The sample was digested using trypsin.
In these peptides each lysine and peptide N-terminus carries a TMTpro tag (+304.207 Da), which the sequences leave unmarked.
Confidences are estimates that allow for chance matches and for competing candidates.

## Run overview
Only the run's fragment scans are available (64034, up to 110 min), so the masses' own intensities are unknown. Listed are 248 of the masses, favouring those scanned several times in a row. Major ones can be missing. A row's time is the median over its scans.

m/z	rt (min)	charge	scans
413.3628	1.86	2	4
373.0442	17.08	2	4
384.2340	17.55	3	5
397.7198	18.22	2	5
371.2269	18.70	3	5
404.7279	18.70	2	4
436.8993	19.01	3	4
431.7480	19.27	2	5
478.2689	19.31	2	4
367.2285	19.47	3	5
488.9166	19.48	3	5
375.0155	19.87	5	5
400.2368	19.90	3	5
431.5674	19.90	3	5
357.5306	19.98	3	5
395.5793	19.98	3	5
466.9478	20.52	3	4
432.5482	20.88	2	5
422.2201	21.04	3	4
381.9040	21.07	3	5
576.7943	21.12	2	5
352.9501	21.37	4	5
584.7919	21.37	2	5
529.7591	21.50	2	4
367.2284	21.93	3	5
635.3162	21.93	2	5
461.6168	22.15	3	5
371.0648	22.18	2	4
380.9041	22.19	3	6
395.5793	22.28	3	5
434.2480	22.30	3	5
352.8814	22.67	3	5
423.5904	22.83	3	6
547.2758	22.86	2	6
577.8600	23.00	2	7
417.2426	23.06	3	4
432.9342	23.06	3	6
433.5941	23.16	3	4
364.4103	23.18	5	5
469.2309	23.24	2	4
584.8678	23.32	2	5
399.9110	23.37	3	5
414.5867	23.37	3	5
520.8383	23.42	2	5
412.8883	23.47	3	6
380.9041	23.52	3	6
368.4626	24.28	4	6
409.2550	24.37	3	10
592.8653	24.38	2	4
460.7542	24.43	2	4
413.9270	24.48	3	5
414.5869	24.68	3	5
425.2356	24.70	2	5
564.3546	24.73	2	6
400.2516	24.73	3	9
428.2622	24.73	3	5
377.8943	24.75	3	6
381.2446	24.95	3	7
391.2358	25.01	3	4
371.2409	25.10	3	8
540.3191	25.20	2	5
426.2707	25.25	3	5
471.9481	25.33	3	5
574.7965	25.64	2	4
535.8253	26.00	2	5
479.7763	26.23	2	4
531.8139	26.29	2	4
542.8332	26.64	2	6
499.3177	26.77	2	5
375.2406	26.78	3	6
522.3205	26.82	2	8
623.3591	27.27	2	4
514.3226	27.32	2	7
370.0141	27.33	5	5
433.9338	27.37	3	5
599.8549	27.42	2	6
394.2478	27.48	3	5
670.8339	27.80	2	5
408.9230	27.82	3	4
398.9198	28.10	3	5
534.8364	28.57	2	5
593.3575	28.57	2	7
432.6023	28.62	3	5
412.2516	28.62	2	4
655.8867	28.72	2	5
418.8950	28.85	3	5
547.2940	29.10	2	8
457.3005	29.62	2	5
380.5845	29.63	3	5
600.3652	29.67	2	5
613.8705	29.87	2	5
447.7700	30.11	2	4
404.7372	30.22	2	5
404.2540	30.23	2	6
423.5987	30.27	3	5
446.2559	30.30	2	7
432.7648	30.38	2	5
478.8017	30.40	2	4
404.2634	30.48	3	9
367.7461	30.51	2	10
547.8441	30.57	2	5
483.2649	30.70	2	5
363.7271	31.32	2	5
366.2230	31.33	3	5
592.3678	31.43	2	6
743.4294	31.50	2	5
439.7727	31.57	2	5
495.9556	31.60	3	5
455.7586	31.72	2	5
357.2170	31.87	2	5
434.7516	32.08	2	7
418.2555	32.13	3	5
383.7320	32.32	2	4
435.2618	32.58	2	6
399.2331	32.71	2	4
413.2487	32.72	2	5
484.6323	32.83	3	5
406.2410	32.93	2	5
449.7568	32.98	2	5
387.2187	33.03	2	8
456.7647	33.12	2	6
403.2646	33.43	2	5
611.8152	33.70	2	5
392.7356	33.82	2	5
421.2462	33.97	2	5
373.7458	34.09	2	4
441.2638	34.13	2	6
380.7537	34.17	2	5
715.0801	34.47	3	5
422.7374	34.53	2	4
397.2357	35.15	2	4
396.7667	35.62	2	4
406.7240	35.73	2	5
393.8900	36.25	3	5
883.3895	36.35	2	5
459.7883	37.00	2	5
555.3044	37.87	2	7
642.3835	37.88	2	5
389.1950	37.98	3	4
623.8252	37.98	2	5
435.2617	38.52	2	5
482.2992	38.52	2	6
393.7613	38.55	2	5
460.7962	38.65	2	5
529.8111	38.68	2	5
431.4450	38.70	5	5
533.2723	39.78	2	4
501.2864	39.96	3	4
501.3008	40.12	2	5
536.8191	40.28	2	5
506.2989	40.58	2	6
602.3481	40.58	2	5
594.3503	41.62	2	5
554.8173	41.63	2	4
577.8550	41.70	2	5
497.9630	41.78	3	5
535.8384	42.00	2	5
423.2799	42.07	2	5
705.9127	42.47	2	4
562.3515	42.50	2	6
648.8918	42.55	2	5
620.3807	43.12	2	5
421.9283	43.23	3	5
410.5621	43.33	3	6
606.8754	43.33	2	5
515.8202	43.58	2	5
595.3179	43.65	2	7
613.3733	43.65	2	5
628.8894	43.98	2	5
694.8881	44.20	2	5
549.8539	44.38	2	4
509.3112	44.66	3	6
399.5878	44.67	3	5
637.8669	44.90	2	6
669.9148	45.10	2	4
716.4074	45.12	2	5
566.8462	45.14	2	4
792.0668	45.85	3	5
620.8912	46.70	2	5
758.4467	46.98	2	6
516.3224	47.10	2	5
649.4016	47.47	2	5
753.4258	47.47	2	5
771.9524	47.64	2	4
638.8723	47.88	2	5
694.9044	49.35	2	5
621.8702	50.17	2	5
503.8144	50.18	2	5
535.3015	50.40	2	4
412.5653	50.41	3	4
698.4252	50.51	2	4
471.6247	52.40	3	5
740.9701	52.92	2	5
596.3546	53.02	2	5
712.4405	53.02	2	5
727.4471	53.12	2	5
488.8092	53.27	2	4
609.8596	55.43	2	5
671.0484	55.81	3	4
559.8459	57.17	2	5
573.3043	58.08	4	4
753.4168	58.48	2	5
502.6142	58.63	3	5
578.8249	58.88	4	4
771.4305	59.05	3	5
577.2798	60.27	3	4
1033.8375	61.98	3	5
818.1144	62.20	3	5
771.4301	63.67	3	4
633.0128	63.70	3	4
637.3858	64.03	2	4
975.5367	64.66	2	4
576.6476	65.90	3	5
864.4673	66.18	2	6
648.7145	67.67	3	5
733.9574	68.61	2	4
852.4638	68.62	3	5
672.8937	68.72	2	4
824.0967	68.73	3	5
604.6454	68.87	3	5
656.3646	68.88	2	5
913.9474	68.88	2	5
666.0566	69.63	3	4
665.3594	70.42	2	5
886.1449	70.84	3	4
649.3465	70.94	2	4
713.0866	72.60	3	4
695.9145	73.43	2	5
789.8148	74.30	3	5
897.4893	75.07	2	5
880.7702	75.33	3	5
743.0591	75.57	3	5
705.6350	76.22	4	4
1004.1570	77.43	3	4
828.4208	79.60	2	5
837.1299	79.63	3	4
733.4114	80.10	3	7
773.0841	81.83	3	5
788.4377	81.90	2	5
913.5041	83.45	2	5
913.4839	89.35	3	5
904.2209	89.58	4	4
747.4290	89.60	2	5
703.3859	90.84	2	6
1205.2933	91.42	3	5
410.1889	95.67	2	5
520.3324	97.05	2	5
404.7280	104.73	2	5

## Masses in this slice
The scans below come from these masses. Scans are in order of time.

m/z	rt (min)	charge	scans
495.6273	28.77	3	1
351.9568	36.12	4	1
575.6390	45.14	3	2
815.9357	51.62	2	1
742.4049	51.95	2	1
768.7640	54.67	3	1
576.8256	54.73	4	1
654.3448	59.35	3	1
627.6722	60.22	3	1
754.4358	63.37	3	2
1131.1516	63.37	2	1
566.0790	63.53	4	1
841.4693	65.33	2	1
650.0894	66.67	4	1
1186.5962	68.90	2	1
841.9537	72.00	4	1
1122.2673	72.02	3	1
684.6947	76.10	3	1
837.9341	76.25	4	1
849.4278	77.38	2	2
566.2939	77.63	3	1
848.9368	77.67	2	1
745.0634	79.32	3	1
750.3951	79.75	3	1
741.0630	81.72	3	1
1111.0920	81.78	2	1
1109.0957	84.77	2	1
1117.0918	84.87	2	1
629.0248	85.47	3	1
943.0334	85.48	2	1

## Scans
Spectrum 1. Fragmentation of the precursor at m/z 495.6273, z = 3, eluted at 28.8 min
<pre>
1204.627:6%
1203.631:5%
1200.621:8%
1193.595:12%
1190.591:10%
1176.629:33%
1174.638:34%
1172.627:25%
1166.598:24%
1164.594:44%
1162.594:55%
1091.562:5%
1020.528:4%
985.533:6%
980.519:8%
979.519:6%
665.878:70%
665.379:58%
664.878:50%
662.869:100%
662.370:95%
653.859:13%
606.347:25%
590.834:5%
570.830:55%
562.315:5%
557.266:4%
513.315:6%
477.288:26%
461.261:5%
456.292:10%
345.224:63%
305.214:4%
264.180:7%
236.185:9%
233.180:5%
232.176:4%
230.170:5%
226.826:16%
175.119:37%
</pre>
Explained peaks:
m/z 175.119: y1
m/z 305.214: whole tag
m/z 345.224: y3
m/z 456.292: b3^2+
m/z 513.315: b4^2+
m/z 557.266: y5-NH3
m/z 562.315: b5-NH3^2+
m/z 570.830: b5^2+
m/z 606.347: b6^2+
Best match: SSKNDAVR
Estimated confidence: 0.99

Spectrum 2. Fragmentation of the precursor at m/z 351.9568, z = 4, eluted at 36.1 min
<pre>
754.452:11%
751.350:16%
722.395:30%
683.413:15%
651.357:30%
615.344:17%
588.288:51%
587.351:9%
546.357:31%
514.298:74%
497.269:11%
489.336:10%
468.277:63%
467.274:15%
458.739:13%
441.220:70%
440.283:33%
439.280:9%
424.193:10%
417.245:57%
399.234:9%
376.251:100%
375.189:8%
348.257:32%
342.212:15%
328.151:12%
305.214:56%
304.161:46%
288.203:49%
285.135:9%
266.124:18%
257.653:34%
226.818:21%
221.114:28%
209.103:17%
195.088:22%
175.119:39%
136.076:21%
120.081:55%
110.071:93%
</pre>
Explained peaks:
m/z 110.071: imm H
m/z 175.119: y1
m/z 195.088: GH internal
m/z 209.103: HA internal
m/z 257.653: y4^2+
m/z 266.124: GHA internal
m/z 288.203: y2
m/z 305.214: whole tag
m/z 342.212: b4^2+
m/z 348.257: a1
m/z 376.251: b1
m/z 399.234: y3-H2O
m/z 417.245: y3
m/z 458.739: y8^2+
m/z 489.336: b2
m/z 497.269: y4-NH3
m/z 514.298: y4
m/z 546.357: b3
m/z 651.357: y5
m/z 683.413: b4
m/z 722.395: y6
m/z 754.452: b5
Best match: ALGHAHPELR
Estimated confidence: 0.99

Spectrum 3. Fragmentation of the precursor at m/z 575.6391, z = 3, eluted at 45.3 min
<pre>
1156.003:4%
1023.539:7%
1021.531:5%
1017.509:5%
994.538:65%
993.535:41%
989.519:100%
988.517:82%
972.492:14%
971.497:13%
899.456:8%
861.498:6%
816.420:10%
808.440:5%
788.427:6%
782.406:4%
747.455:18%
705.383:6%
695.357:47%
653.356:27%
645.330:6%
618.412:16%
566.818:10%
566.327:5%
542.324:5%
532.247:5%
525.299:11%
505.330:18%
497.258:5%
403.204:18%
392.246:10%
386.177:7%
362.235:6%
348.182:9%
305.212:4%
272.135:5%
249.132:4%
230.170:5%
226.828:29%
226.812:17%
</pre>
Explained peaks:
m/z 249.132: y4^2+
m/z 305.212: whole tag
m/z 348.182: y6^2+
m/z 362.235: b1
m/z 497.258: y4
m/z 525.299: b2
m/z 653.356: b3
m/z 695.357: y6
m/z 788.427: a4
m/z 808.440: y7
m/z 816.420: b4
m/z 899.456: b5-H2O
Best match: GYQYTIPTHQGR
Estimated confidence: 0.99

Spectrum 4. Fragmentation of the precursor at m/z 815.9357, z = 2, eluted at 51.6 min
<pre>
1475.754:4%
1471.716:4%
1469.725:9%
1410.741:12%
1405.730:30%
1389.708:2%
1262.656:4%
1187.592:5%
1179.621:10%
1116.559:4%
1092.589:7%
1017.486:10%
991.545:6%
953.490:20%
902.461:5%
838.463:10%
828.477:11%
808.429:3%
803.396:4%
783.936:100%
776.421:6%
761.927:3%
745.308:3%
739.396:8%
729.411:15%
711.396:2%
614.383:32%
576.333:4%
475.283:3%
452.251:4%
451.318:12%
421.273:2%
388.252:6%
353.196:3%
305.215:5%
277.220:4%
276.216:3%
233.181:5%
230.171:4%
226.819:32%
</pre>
Explained peaks:
m/z 305.215: whole tag
m/z 451.318: y1
m/z 452.251: b1
m/z 475.283: b2-CH4SO
m/z 576.333: b3-CH4SO
m/z 614.383: y2
m/z 711.396: y3-H2O
m/z 729.411: y3
m/z 739.396: b4-CH4SO
m/z 783.936: precursor-CH4SO^2+
m/z 803.396: b4
m/z 828.477: y4
m/z 838.463: b5-CH4SO
m/z 902.461: b5
m/z 953.490: b6-CH4SO
m/z 991.545: y5
m/z 1017.486: b6
m/z 1092.589: y6
m/z 1116.559: b7-CH4SO
m/z 1179.621: y7
Best match: M(+15.99)STYVDYK
Estimated confidence: 0.99

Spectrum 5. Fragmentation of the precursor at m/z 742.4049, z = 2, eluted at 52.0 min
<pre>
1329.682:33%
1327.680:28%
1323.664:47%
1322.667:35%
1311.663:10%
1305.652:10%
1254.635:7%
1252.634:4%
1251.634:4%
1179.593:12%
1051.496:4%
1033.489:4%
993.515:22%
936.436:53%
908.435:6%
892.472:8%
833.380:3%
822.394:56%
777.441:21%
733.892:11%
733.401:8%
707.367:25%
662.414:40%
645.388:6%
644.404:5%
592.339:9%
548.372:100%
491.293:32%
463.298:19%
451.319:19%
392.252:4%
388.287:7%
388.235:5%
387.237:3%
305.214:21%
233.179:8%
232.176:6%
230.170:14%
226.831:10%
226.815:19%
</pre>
Explained peaks:
m/z 305.214: whole tag
m/z 451.319: y1
m/z 463.298: a1
m/z 491.293: b1
m/z 548.372: y2
m/z 592.339: b2
m/z 644.404: y3-H2O
m/z 645.388: y3-NH3
m/z 662.414: y3
m/z 707.367: b3
m/z 733.401: precursor-H2O^2+
m/z 733.892: precursor-NH3^2+
m/z 777.441: y4
m/z 822.394: b4
m/z 892.472: y5
m/z 908.435: a5
m/z 936.436: b5
m/z 993.515: y6
m/z 1033.489: b6
Best match: WTDDNPK
Estimated confidence: 0.99

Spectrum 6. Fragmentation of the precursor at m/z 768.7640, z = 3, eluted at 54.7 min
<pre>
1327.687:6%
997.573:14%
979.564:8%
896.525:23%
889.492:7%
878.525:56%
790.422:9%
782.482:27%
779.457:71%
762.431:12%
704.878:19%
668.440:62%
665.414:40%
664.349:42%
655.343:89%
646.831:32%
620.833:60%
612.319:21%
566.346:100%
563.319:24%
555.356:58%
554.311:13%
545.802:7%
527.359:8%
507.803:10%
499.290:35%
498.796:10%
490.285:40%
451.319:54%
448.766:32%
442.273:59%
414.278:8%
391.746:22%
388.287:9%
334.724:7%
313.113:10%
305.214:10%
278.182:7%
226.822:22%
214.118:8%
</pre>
Explained peaks:
m/z 214.118: VN internal
m/z 278.182: b2^2+
m/z 305.214: whole tag
m/z 334.724: b3^2+
m/z 391.746: b4^2+
m/z 414.278: a1
m/z 442.273: b1
m/z 448.766: b5^2+
m/z 451.319: y1
m/z 490.285: b6-H2O^2+
m/z 499.290: b6^2+
m/z 527.359: a2
m/z 554.311: b7-H2O^2+
m/z 555.356: b2
m/z 563.319: b7^2+
m/z 566.346: y2
m/z 612.319: b8-NH3^2+
m/z 620.833: b8^2+
m/z 655.343: b9-H2O^2+
m/z 664.349: b9^2+
m/z 665.414: y3
m/z 668.440: b3
m/z 704.878: y10^2+
m/z 762.431: y4-NH3
m/z 779.457: y4
m/z 782.482: b4
m/z 878.525: y5
m/z 896.525: b5
m/z 979.564: b6-H2O
m/z 997.573: b6
m/z 1327.687: b9
Best match: HIINNTQDSVVNVDK
Estimated confidence: 0.99

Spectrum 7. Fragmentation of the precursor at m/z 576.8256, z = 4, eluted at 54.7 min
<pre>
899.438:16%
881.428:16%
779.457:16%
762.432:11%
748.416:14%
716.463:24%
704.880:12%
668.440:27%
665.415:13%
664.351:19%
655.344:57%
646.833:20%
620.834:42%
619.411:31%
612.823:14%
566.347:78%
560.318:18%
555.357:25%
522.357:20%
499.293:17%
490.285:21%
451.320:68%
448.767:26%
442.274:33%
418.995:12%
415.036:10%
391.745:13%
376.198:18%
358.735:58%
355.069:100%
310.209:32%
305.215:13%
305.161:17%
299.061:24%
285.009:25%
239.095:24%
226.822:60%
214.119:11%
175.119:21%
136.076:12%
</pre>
The same neutral mass as scan 6, at another charge and at about the same time. Shared peaks include scan 6's b6^2+, b8^2+, b9^2+, y1, y2, y3, y4 and y10^2+.
Explained peaks:
m/z 214.119: VN internal
m/z 305.215: whole tag
m/z 391.745: b4^2+
m/z 442.274: b1
m/z 448.767: b5^2+
m/z 451.320: y1
m/z 490.285: b6-H2O^2+
m/z 499.293: b6^2+
m/z 555.357: b2
m/z 566.347: y2
m/z 620.834: b8^2+
m/z 655.344: b9-H2O^2+
m/z 664.351: b9^2+
m/z 665.415: y3
m/z 668.440: b3
m/z 704.880: y10^2+
m/z 762.432: y4-NH3
m/z 779.457: y4
Best match: HIINNTQDSVVNVDK
Estimated confidence: 0.99

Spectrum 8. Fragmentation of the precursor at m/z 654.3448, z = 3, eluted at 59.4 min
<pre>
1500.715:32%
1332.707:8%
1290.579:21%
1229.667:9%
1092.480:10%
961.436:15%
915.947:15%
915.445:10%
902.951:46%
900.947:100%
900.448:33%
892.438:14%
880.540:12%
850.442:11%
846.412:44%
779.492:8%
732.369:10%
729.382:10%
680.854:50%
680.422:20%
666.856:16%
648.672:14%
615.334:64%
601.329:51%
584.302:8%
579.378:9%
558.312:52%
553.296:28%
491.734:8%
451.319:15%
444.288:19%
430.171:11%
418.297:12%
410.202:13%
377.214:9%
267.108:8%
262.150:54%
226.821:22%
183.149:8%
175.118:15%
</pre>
Explained peaks:
m/z 175.118: y1
m/z 262.150: y2
m/z 558.312: b7^2+
m/z 584.302: y5-NH3
m/z 601.329: y5
m/z 615.334: b8^2+
m/z 648.672: precursor-NH3^3+
m/z 680.854: b9^2+
m/z 729.382: b10^2+
m/z 732.369: y6
m/z 846.412: y7
m/z 850.442: b12^2+
m/z 961.436: y8
m/z 1092.480: y9
m/z 1229.667: b8
m/z 1290.579: y11
m/z 1500.715: y13
Best match: RPLPTMDNMPIESR
Estimated confidence: 0.99

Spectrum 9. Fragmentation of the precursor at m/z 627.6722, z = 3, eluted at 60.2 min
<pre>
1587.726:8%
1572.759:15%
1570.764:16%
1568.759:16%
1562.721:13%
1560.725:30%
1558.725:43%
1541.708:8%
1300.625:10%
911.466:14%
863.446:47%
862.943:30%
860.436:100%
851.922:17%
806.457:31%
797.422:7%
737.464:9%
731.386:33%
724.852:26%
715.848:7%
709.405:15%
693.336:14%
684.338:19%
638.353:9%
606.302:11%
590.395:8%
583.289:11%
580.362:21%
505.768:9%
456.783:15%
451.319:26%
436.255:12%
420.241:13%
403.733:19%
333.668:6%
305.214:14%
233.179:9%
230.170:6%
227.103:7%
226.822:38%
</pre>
Explained peaks:
m/z 305.214: whole tag
m/z 420.241: b1
m/z 451.319: y1
m/z 456.783: y5^2+
m/z 590.395: y2-NH3
m/z 606.302: b3
m/z 638.353: y8^2+
m/z 693.336: b4
m/z 715.848: b10^2+
m/z 731.386: y10^2+
m/z 737.464: y3-NH3
Best match: DGESFESAFRK
Estimated confidence: 0.99

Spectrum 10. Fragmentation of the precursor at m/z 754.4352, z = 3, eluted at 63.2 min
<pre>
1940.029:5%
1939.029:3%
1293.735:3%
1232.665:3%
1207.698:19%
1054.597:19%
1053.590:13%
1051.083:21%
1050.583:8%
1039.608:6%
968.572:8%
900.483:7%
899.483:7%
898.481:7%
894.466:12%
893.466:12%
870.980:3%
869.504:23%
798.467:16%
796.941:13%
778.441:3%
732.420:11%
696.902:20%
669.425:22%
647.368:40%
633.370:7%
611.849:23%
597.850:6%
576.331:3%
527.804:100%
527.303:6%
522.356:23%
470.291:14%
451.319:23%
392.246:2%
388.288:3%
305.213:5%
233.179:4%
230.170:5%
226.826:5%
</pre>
Explained peaks:
m/z 305.213: whole tag
m/z 392.246: b1
m/z 451.319: y1
m/z 470.291: b3^2+
m/z 522.356: y2
m/z 527.804: b4^2+
m/z 576.331: b5^2+
m/z 611.849: b6^2+
m/z 647.368: b7^2+
m/z 669.425: y3
m/z 696.902: b8^2+
m/z 732.420: b9^2+
m/z 796.941: b10^2+
m/z 798.467: y4
m/z 869.504: y5
m/z 968.572: y6
m/z 1039.608: y7
m/z 1054.597: b4
m/z 1207.698: y9
m/z 1293.735: b7
Best match: SKDDPAAVAEFAK
Estimated confidence: 0.99

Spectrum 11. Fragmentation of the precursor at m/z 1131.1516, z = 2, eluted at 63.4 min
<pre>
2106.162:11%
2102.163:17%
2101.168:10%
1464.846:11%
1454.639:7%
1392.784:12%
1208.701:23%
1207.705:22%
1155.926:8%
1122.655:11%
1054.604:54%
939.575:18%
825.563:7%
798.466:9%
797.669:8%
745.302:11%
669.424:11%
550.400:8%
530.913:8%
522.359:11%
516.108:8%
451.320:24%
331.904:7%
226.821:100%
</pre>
Same neutral mass as scan 10, in a different charge state and at about the same time. The peaks in common include scan 10's b4, y1, y2, y3, y4 and y9.
Explained peaks:
m/z 451.320: y1
m/z 522.359: y2
m/z 669.424: y3
m/z 798.466: y4
m/z 939.575: b3
m/z 1054.604: b4
m/z 1122.655: precursor-NH3^2+
m/z 1207.705: y9
m/z 1208.701: y9 M+1
m/z 1392.784: b8
Best match: SKDDPAAVAEFAK
Estimated confidence: 0.99

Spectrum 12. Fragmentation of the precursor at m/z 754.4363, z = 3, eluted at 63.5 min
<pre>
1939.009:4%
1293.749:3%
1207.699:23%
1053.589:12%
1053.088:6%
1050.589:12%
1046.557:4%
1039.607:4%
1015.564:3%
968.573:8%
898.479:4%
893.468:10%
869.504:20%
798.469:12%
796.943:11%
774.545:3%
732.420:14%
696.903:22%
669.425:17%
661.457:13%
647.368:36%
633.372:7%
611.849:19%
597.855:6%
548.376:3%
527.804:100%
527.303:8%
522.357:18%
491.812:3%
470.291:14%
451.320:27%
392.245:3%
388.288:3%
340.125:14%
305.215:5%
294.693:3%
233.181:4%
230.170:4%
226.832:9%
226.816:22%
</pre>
The same neutral mass as scan 11, at another charge and at about the same time. The peaks in common include scan 11's y1, y2, y3, y4 and y9.
Explained peaks:
m/z 305.215: whole tag
m/z 392.245: b1
m/z 451.320: y1
m/z 470.291: b3^2+
m/z 522.357: y2
m/z 527.804: b4^2+
m/z 611.849: b6^2+
m/z 647.368: b7^2+
m/z 669.425: y3
m/z 696.903: b8^2+
m/z 732.420: b9^2+
m/z 796.943: b10^2+
m/z 798.469: y4
m/z 869.504: y5
m/z 968.573: y6
m/z 1039.607: y7
m/z 1207.699: y9
Best match: SKDDPAAVAEFAK
Estimated confidence: 0.99

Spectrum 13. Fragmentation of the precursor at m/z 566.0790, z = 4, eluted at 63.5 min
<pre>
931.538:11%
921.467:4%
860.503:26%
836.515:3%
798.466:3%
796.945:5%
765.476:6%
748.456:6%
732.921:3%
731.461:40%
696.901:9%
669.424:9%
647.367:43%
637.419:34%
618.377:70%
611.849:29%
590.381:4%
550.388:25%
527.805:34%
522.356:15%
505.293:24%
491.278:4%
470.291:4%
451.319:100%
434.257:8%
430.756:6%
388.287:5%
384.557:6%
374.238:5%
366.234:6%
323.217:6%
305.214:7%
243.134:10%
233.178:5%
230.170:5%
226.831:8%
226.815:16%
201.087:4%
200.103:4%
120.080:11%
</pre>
The same neutral mass as scan 12, at another charge and at about the same time. Recurring here: that scan's b6^2+, b7^2+, b8^2+, b10^2+, y1, y2, y3 and y4.
Explained peaks:
m/z 120.080: imm F
m/z 201.087: AE internal
m/z 305.214: whole tag
m/z 451.319: y1
m/z 470.291: b3^2+
m/z 522.356: y2
m/z 527.805: b4^2+
m/z 611.849: b6^2+
m/z 647.367: b7^2+
m/z 669.424: y3
m/z 696.901: b8^2+
m/z 796.945: b10^2+
m/z 798.466: y4
Best match: SKDDPAAVAEFAK
Estimated confidence: 0.99
Likely also present: EAILEAQSVK/3 at m/z 566.01, with b2 505.293, y2 550.388, b3 618.377, y3 637.419, b4 731.461, y4 765.476, y5 836.515, b5 860.503, b6 931.538

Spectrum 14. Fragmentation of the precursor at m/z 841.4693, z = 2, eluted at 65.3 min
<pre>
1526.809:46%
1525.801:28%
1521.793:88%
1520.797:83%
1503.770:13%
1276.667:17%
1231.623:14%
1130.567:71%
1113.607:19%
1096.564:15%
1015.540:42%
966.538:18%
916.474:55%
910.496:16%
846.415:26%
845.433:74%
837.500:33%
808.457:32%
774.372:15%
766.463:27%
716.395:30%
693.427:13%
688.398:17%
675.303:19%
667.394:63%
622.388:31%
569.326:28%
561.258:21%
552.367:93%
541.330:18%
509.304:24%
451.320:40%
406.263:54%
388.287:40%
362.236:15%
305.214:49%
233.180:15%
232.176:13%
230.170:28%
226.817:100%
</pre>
Explained peaks:
m/z 305.214: whole tag
m/z 406.263: b1
m/z 451.320: y1
m/z 541.330: a2
m/z 552.367: y2
m/z 569.326: b2
m/z 667.394: y3
m/z 688.398: a3
m/z 716.395: b3
m/z 766.463: y4
m/z 837.500: y5
m/z 845.433: b4
m/z 916.474: b5
m/z 966.538: y6
m/z 1015.540: b6
m/z 1113.607: y7
m/z 1130.567: b7
m/z 1231.623: b8
m/z 1276.667: y8
Best match: TYFEAVDTK
Estimated confidence: 0.99

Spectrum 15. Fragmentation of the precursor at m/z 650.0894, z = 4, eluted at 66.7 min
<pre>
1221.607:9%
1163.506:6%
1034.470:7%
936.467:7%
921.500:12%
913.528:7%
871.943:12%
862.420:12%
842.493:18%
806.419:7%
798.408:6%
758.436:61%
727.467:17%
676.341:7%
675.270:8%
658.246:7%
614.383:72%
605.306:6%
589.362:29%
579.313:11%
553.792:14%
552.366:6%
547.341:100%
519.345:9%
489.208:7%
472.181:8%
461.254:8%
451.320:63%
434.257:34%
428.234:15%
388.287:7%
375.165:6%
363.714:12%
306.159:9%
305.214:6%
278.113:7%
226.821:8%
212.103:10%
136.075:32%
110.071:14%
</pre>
Explained peaks:
m/z 110.071: imm H
m/z 305.214: whole tag
m/z 306.159: y2
m/z 363.714: b4^2+
m/z 428.234: b5^2+
m/z 489.208: y4-NH3
m/z 579.313: b10^3+
m/z 589.362: b3
m/z 605.306: y5
m/z 676.341: y6
m/z 798.408: y11^2+
m/z 862.420: y7
m/z 871.943: y12^2+
m/z 936.467: y13^2+
m/z 1034.470: y9
m/z 1163.506: y10
Best match: GLNHEFKEGDWAVAEMR
Estimated confidence: 0.99
Likely also present: EIPNYNADLYK/3 at m/z 650.03, with y1 451.320, b2 547.341, y2 614.383, y3 727.467, b4 758.436, y4 842.493, y5 913.528, b5 921.500, b8 1221.607

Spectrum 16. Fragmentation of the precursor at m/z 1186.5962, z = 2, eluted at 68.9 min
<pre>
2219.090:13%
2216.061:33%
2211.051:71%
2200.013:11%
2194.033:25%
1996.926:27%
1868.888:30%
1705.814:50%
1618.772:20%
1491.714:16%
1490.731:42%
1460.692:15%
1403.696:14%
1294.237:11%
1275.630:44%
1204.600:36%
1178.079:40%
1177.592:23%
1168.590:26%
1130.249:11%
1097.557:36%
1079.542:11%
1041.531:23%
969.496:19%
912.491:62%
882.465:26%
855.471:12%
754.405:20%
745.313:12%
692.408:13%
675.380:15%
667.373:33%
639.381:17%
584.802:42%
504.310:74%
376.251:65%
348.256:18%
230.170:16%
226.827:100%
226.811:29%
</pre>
Explained peaks:
m/z 348.256: a1
m/z 376.251: b1
m/z 504.310: b2
m/z 639.381: a3
m/z 667.373: b3
m/z 675.380: y5-NH3
m/z 692.408: y5
m/z 754.405: b4
m/z 855.471: y6
m/z 882.465: b5
m/z 912.491: y7
m/z 969.496: b6
m/z 1041.531: y8
m/z 1079.542: b7-H2O
m/z 1097.557: b7
m/z 1168.590: b8
m/z 1177.592: precursor-H2O^2+
m/z 1178.079: precursor-NH3^2+
m/z 1204.600: y9
m/z 1275.630: y10
m/z 1403.696: y11
m/z 1460.692: b10
m/z 1490.731: y12
m/z 1618.772: y13
m/z 1705.814: y14
m/z 1868.888: y15
m/z 1996.926: y16
Best match: AQYSQSQAYEGYQLYLR
Estimated confidence: 0.99

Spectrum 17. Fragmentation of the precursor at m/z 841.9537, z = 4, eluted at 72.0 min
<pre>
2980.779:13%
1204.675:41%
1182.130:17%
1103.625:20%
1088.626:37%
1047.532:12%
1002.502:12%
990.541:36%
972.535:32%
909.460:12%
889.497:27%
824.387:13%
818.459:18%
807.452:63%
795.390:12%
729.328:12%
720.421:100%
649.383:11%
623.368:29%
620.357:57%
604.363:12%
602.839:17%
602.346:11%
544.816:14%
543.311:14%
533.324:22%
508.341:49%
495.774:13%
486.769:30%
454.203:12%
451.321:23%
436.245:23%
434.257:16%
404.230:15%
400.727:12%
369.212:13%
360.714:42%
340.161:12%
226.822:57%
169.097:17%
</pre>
Explained peaks:
m/z 169.097: AP internal
m/z 340.161: PQN internal
m/z 360.714: y4^2+
m/z 369.212: PAIS internal
m/z 404.230: y5^2+
m/z 434.257: b1
m/z 451.321: y1
m/z 454.203: PQNN internal
m/z 508.341: y2
m/z 533.324: b2
m/z 544.816: y8^2+
m/z 602.346: b3-H2O
m/z 620.357: b3
m/z 623.368: y3
m/z 720.421: y4
m/z 729.328: PQNNFQ internal
m/z 807.452: y5
m/z 818.459: b5
m/z 889.497: b6
m/z 972.535: b7-H2O
m/z 990.541: b7
m/z 1088.626: y8
m/z 1103.625: b8
m/z 1204.675: b9
Best match: EVSPTATITPQNNFQSVSAPAISPDGK
Estimated confidence: 0.99

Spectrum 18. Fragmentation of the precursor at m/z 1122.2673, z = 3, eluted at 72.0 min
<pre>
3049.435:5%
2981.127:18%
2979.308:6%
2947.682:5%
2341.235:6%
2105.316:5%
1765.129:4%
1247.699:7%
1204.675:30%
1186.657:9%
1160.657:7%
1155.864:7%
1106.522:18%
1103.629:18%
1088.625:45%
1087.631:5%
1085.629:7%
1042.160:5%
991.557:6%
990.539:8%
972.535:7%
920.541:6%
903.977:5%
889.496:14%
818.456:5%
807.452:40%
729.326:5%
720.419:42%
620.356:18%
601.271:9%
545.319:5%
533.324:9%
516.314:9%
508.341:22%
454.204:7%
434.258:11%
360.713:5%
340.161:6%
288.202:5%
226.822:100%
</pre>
Same neutral mass as scan 17, at another charge and at about the same time. Shared peaks include scan 17's b7, b8, b9, y2, y4, y4^2+, y5 and y8.
Explained peaks:
m/z 340.161: PQN internal
m/z 360.713: y4^2+
m/z 434.258: b1
m/z 454.204: PQNN internal
m/z 508.341: y2
m/z 533.324: b2
m/z 601.271: PQNNF internal
m/z 620.356: b3
m/z 720.419: y4
m/z 729.326: PQNNFQ internal
m/z 807.452: y5
m/z 818.456: b5
m/z 889.496: b6
m/z 920.541: y6
m/z 972.535: b7-H2O
m/z 990.539: b7
m/z 1088.625: y8
m/z 1103.629: b8
m/z 1186.657: b9-H2O
m/z 1204.675: b9
Best match: EVSPTATITPQNNFQSVSAPAISPDGK
Estimated confidence: 0.99

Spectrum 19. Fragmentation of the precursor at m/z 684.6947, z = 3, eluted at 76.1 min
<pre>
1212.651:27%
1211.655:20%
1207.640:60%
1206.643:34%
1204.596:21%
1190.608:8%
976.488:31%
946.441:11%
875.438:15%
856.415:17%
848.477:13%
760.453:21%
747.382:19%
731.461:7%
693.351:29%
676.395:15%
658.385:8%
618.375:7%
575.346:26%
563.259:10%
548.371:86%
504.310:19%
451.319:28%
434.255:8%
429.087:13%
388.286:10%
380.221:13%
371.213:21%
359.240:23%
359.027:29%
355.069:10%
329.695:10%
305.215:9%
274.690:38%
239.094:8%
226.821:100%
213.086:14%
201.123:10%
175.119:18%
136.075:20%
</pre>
Explained peaks:
m/z 175.119: y1
m/z 305.215: whole tag
m/z 504.310: b3
m/z 563.259: y4
m/z 575.346: b4
m/z 658.385: b5-H2O
m/z 676.395: b5
m/z 747.382: y6
m/z 848.477: b7
m/z 875.438: y7
m/z 976.488: y8
m/z 1204.596: y10
Best match: AAGATTAN(+0.98)ITQAIEQMR
Estimated confidence: 0.95

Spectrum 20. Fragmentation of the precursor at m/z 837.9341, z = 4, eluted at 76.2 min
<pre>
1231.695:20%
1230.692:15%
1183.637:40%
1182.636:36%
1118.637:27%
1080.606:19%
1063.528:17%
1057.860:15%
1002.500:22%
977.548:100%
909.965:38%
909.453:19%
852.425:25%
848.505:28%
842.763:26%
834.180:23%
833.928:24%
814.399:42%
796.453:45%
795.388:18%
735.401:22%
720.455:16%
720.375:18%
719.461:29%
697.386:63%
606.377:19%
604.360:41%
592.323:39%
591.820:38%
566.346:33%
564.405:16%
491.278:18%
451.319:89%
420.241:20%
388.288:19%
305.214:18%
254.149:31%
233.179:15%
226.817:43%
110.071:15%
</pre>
Explained peaks:
m/z 110.071: imm H
m/z 305.214: whole tag
m/z 420.241: b1
m/z 451.319: y1
m/z 491.278: b2
m/z 566.346: y2
m/z 604.360: b3
m/z 697.386: y3
m/z 735.401: b4
m/z 796.453: y4
m/z 1002.500: b11^2+
m/z 1080.606: y7
Best match: DALMQEYDDKWHQNGLVMDK
Estimated confidence: 0.99
Likely also present: LTSIEEPVGVPSATDM(+15.99)IK/3 at m/z 837.80, with y2 564.405, b3 606.377, b4 719.461, b5 848.505, b6 977.548, y8 1182.636, b9 1230.692

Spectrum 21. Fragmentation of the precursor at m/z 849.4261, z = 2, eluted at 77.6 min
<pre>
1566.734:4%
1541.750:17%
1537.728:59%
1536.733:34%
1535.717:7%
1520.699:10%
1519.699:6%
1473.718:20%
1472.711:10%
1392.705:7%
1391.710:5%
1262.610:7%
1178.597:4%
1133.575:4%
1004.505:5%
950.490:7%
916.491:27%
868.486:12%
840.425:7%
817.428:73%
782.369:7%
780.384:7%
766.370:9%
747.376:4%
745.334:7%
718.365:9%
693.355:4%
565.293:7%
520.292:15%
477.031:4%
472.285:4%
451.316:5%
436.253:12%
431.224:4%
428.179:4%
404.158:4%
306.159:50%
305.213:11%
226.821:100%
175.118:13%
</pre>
Explained peaks:
m/z 175.118: y1
m/z 305.213: whole tag
m/z 306.159: y2
m/z 404.158: y3-NH3
m/z 436.253: b1
m/z 565.293: b2
m/z 693.355: b3
m/z 780.384: b4
m/z 840.425: precursor-H2O^2+
m/z 950.490: b6
m/z 1133.575: y10
m/z 1178.597: b8
m/z 1262.610: y11
m/z 1392.705: b10
Best match: MEQSVAN(+0.98)LVDMR
Estimated confidence: 0.85

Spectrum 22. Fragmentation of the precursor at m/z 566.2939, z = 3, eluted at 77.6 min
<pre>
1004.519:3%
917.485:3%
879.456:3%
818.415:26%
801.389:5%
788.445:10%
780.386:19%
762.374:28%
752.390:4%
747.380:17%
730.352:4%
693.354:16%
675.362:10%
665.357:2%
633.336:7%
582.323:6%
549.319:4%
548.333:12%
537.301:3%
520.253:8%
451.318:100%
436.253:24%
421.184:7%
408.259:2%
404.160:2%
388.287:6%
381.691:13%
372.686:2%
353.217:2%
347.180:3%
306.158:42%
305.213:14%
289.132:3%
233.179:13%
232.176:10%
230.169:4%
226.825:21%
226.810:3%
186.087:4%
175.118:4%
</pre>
Relative to scan 21, the neutral mass is about 0.98 Da lighter. The peaks in common include that scan's b1, b3, b4, y1 and y2.
Explained peaks:
m/z 175.118: y1
m/z 186.087: AN internal
m/z 289.132: y2-NH3
m/z 305.213: whole tag
m/z 306.158: y2
m/z 404.160: y3-NH3
m/z 408.259: a1
m/z 421.184: y3
m/z 436.253: b1
m/z 520.253: y4
m/z 537.301: a2
m/z 633.336: y5
m/z 665.357: a3
m/z 693.354: b3
m/z 730.352: y6-NH3
m/z 747.380: y6
m/z 752.390: a4
m/z 762.374: b4-H2O
m/z 780.386: b4
m/z 801.389: y7-NH3
m/z 818.415: y7
m/z 879.456: b5
m/z 917.485: y8
m/z 1004.519: y9
Best match: MEQSVANLVDMR
Estimated confidence: 0.99

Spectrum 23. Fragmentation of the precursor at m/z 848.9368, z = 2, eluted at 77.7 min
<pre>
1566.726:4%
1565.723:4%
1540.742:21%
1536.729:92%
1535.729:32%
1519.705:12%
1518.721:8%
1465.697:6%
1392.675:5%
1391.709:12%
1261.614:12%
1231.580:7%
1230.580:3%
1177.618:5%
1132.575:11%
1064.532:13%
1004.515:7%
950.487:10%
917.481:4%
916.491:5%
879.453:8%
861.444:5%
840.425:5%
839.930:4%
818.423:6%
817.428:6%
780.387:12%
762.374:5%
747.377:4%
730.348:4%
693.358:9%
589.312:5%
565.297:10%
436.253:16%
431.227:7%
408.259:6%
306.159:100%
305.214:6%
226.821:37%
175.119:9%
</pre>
Same neutral mass as scan 22, in a different charge state and at about the same time. The peaks in common include that scan's b4, b5, y1, y2, y6, y7, y8 and y9.
Explained peaks:
m/z 175.119: y1
m/z 305.214: whole tag
m/z 306.159: y2
m/z 408.259: a1
m/z 436.253: b1
m/z 565.297: b2
m/z 693.358: b3
m/z 730.348: y6-NH3
m/z 747.377: y6
m/z 762.374: b4-H2O
m/z 780.387: b4
m/z 818.423: y7
m/z 839.930: precursor-H2O^2+
m/z 840.425: precursor-NH3^2+
m/z 861.444: b5-H2O
m/z 879.453: b5
m/z 917.481: y8
m/z 950.487: b6
m/z 1004.515: y9
m/z 1064.532: b7
m/z 1132.575: y10
m/z 1177.618: b8
m/z 1261.614: y11
m/z 1391.709: b10
Best match: MEQSVANLVDMR
Estimated confidence: 0.99

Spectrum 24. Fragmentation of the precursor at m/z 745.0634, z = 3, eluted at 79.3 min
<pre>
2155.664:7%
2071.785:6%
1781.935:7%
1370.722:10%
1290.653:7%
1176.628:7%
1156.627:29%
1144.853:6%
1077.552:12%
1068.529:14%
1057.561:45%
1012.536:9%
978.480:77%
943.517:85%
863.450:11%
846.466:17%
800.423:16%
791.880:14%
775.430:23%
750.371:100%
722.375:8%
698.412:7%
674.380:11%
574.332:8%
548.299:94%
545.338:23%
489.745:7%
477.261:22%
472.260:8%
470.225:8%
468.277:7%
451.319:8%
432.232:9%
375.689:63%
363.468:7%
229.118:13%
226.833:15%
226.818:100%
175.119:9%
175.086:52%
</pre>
Explained peaks:
m/z 175.119: y1
m/z 229.118: ID internal
m/z 470.225: PATEA internal
m/z 472.260: y9^2+
m/z 477.261: b2
m/z 545.338: y5
m/z 548.299: b3
m/z 674.380: y6
m/z 722.375: a4
m/z 750.371: b4
m/z 775.430: y7
m/z 846.466: y8
m/z 863.450: b5
m/z 943.517: y9
m/z 978.480: b6
m/z 1057.561: y10
m/z 1077.552: b7
m/z 1156.627: y11
m/z 1176.628: b8
m/z 1290.653: b9
m/z 1370.722: y13
Best match: GDAW(+15.99)IDVVNPATEAVISR
Estimated confidence: 0.90

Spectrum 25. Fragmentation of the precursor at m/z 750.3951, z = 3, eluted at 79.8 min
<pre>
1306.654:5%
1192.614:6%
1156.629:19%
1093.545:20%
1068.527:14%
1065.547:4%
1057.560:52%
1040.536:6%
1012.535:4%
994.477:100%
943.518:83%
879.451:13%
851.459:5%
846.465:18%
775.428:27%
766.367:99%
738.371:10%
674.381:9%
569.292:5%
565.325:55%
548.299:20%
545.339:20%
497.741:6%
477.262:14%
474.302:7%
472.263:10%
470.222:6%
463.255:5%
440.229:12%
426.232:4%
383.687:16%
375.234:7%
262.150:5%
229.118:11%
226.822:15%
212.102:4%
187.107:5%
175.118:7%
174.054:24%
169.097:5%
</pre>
Relative to scan 24, the neutral mass is about 16.00 Da heavier. The peaks in common include that scan's y5, y6, y7, y8, y9, y9^2+, y10 and y11. Shifted by that mass: that scan's b4 to 766.367, b5 to 879.451, b6 to 994.477, b7 to 1093.545, b8 to 1192.614.
Explained peaks:
m/z 169.097: PA internal
m/z 175.118: y1
m/z 212.102: NP internal
m/z 229.118: ID internal
m/z 262.150: y2
m/z 375.234: y3
m/z 463.255: y9-H2O^2+
m/z 470.222: PATEA internal
m/z 472.263: y9^2+
m/z 474.302: y4
m/z 477.262: b2
m/z 545.339: y5
m/z 548.299: b3
m/z 569.292: PATEAV internal
m/z 674.381: y6
m/z 738.371: a4
m/z 766.367: b4
m/z 775.428: y7
m/z 846.465: y8
m/z 851.459: a5
m/z 879.451: b5
m/z 943.518: y9
m/z 994.477: b6
m/z 1040.536: y10-NH3
m/z 1057.560: y10
m/z 1065.547: a7
m/z 1093.545: b7
m/z 1156.629: y11
m/z 1192.614: b8
m/z 1306.654: b9
Best match: GDAW(+31.99)IDVVNPATEAVISR
Estimated confidence: 0.90

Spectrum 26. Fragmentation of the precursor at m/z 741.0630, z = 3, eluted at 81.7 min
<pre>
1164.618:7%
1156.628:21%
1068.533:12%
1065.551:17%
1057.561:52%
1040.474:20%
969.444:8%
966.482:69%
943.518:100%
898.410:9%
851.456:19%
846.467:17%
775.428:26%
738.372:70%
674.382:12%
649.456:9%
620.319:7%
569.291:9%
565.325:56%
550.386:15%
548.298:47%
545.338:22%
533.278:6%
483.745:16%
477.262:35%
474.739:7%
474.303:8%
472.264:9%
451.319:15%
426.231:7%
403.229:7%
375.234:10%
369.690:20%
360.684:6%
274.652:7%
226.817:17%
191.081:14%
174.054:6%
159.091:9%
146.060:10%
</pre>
Against scan 24, this peptide measures about 12.00 Da lighter. Shared peaks include scan 24's y5, y6, y7, y8, y9, y9^2+, y10 and y11. Shifted by that mass: that scan's b4 to 738.372, b5 to 851.456, b6 to 966.482, b7 to 1065.551, b8 to 1164.618.
Explained peaks:
m/z 159.091: imm W
m/z 375.234: y3
m/z 472.264: y9^2+
m/z 474.303: y4
m/z 477.262: b2
m/z 545.338: y5
m/z 548.298: b3
m/z 569.291: PATEAV internal
m/z 674.382: y6
m/z 738.372: b4
m/z 775.428: y7
m/z 846.467: y8
m/z 851.456: b5
m/z 943.518: y9
m/z 966.482: b6
m/z 1057.561: y10
m/z 1065.551: b7
m/z 1156.628: y11
m/z 1164.618: b8
Best match: GDAW(+3.99)IDVVNPATEAVISR
Estimated confidence: 0.90

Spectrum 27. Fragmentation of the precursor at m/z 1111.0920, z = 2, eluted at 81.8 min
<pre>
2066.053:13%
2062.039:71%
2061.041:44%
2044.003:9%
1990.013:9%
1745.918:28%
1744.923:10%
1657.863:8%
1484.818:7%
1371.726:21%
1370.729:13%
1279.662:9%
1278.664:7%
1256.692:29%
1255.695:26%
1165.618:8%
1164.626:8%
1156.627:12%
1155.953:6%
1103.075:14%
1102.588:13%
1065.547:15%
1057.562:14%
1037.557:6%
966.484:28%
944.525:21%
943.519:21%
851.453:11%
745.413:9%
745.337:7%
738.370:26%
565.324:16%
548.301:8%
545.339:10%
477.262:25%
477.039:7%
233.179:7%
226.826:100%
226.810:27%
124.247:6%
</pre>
The same neutral mass as scan 26, at another charge and at about the same time. Recurring here: that scan's b5, b6, b7, b8, y5, y9, y10 and y11.
Explained peaks:
m/z 477.262: b2
m/z 545.339: y5
m/z 548.301: b3
m/z 738.370: b4
m/z 851.453: b5
m/z 943.519: y9
m/z 944.525: y9 M+1
m/z 966.484: b6
m/z 1037.557: a7
m/z 1057.562: y10
m/z 1065.547: b7
m/z 1102.588: precursor-NH3^2+
m/z 1156.627: y11
m/z 1164.626: b8
m/z 1255.695: y12
m/z 1256.692: y12 M+1
m/z 1278.664: b9
m/z 1279.662: b9 M+1
m/z 1370.729: y13
m/z 1371.726: y13 M+1
m/z 1744.923: y16
Best match: GDAW(+3.99)IDVVNPATEAVISR
Estimated confidence: 0.90

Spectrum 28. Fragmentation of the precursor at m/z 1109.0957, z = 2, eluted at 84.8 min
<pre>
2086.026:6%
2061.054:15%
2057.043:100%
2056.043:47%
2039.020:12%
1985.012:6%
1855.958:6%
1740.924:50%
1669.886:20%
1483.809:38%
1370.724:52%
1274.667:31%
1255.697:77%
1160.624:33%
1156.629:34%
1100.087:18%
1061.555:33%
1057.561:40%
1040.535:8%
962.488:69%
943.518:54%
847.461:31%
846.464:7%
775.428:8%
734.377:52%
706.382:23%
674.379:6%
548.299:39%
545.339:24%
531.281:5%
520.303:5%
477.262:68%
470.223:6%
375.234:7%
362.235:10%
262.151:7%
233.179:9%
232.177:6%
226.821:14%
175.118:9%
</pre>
Against scan 26, the neutral mass is about 3.99 Da lighter. Recurring here: that scan's y3, y5, y6, y7, y8, y9, y10 and y11. Moved by the same mass: that scan's b4 to 734.377, b5 to 847.461, b6 to 962.488, b7 to 1061.555, b8 to 1160.624.
Explained peaks:
m/z 175.118: y1
m/z 262.151: y2
m/z 362.235: b1
m/z 375.234: y3
m/z 470.223: PATEA internal
m/z 477.262: b2
m/z 520.303: a3
m/z 545.339: y5
m/z 548.299: b3
m/z 674.379: y6
m/z 706.382: a4
m/z 734.377: b4
m/z 775.428: y7
m/z 846.464: y8
m/z 847.461: b5
m/z 943.518: y9
m/z 962.488: b6
m/z 1040.535: y10-NH3
m/z 1057.561: y10
m/z 1061.555: b7
m/z 1100.087: precursor-H2O^2+
m/z 1156.629: y11
m/z 1160.624: b8
m/z 1255.697: y12
m/z 1274.667: b9
m/z 1370.724: y13
m/z 1483.809: y14
m/z 1669.886: y15
m/z 1740.924: y16
m/z 1855.958: y17
Best match: GDAWIDVVNPATEAVISR
Estimated confidence: 0.99

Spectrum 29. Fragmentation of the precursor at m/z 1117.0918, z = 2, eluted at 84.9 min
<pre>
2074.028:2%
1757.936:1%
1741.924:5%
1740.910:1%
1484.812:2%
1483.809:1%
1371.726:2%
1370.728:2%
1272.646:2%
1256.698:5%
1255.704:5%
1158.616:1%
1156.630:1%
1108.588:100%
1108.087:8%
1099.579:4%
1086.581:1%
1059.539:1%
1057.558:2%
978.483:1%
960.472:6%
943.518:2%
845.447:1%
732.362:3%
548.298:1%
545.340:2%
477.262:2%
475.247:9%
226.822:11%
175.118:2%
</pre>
The same neutral mass as scan 24, in a different charge state, but 6 min later. Recurring here: that scan's b3, b6, y1, y5, y9, y10, y11 and y13.
Explained peaks:
m/z 175.118: y1
m/z 477.262: b2
m/z 545.340: y5
m/z 548.298: b3
m/z 732.362: b4-H2O
m/z 845.447: b5-H2O
m/z 943.518: y9
m/z 960.472: b6-H2O
m/z 978.483: b6
m/z 1057.558: y10
m/z 1059.539: b7-H2O
m/z 1108.087: precursor-H2O^2+
m/z 1156.630: y11
m/z 1158.616: b8-H2O
m/z 1255.704: y12
m/z 1256.698: y12 M+1
m/z 1272.646: b9-H2O
m/z 1370.728: y13
m/z 1371.726: y13 M+1
m/z 1483.809: y14
m/z 1484.812: y14 M+1
Best match: GDAW(+15.99)IDVVNPATEAVISR
Estimated confidence: 0.90

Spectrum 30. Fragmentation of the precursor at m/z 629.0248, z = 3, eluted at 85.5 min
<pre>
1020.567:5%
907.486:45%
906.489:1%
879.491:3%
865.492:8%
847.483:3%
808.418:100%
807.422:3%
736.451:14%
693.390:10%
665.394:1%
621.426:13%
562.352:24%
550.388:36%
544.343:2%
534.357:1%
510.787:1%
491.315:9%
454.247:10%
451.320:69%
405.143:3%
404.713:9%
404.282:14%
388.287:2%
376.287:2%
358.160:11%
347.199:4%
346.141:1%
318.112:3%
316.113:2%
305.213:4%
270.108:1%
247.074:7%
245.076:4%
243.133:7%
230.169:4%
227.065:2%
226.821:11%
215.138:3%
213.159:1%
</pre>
Explained peaks:
m/z 213.159: VL internal
m/z 215.138: LE-CO internal
m/z 227.065: ED-H2O internal
m/z 243.133: LE internal
m/z 245.076: ED internal
m/z 247.074: MD internal
m/z 305.213: whole tag
m/z 316.113: EDA internal
m/z 318.112: AMD internal
m/z 346.141: MDV internal
m/z 358.160: LED internal
m/z 376.287: a1
m/z 404.282: b1
m/z 405.143: SAMD internal
m/z 451.320: y1
m/z 491.315: b2
m/z 534.357: a3
m/z 544.343: b3-H2O
m/z 550.388: y2
m/z 562.352: b3
m/z 621.426: y3
m/z 665.394: a4
m/z 693.390: b4
m/z 736.451: y4
m/z 808.418: b5
m/z 847.483: y5-H2O
m/z 865.492: y5
m/z 879.491: a6
m/z 907.486: b6
m/z 1020.567: b7
Best match: VSAMDVLEDAVK
Estimated confidence: 0.99

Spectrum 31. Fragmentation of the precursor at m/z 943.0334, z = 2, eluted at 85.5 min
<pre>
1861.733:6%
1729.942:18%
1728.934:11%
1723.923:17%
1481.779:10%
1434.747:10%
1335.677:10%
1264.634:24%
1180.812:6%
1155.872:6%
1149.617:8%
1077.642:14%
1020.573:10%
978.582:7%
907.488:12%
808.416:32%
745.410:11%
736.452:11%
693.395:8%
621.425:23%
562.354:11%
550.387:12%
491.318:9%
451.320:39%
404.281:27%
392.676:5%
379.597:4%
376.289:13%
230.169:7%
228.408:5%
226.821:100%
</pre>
The same neutral mass as scan 30, at another charge and at about the same time. Shared peaks include that scan's b4, b5, b6, b7, y1, y2, y3 and y4.
Explained peaks:
m/z 376.289: a1
m/z 404.281: b1
m/z 451.320: y1
m/z 491.318: b2
m/z 550.387: y2
m/z 562.354: b3
m/z 621.425: y3
m/z 693.395: b4
m/z 736.452: y4
m/z 808.416: b5
m/z 907.488: b6
m/z 978.582: y6
m/z 1020.573: b7
m/z 1077.642: y7
m/z 1149.617: b8
m/z 1264.634: b9
m/z 1335.677: b10
m/z 1434.747: b11
m/z 1481.779: y11
Best match: VSAMDVLEDAVK
Estimated confidence: 0.99

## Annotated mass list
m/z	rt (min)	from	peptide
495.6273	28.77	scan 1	SSKNDAVR
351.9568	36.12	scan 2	ALGHAHPELR
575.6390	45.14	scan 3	GYQYTIPTHQGR
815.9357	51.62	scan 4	M(+15.99)STYVDYK
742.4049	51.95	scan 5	WTDDNPK
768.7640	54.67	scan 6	HIINNTQDSVVNVDK
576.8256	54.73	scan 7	HIINNTQDSVVNVDK
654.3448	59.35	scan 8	RPLPTMDNMPIESR
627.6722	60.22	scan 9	DGESFESAFRK
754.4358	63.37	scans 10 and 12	SKDDPAAVAEFAK
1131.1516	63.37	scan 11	SKDDPAAVAEFAK
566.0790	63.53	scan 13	SKDDPAAVAEFAK
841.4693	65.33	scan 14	TYFEAVDTK
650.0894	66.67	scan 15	GLNHEFKEGDWAVAEMR
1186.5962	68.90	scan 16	AQYSQSQAYEGYQLYLR
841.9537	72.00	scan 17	EVSPTATITPQNNFQSVSAPAISPDGK
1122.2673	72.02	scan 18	EVSPTATITPQNNFQSVSAPAISPDGK
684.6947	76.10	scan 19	AAGATTAN(+0.98)ITQAIEQMR
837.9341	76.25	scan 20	DALMQEYDDKWHQNGLVMDK
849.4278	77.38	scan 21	MEQSVAN(+0.98)LVDMR
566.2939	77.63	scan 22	MEQSVANLVDMR
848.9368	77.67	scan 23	MEQSVANLVDMR
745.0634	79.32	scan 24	GDAW(+15.99)IDVVNPATEAVISR
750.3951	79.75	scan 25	GDAW(+31.99)IDVVNPATEAVISR
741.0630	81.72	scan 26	GDAW(+3.99)IDVVNPATEAVISR
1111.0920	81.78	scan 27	GDAW(+3.99)IDVVNPATEAVISR
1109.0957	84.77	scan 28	GDAWIDVVNPATEAVISR
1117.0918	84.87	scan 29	GDAW(+15.99)IDVVNPATEAVISR
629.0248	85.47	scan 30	VSAMDVLEDAVK
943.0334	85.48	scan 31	VSAMDVLEDAVK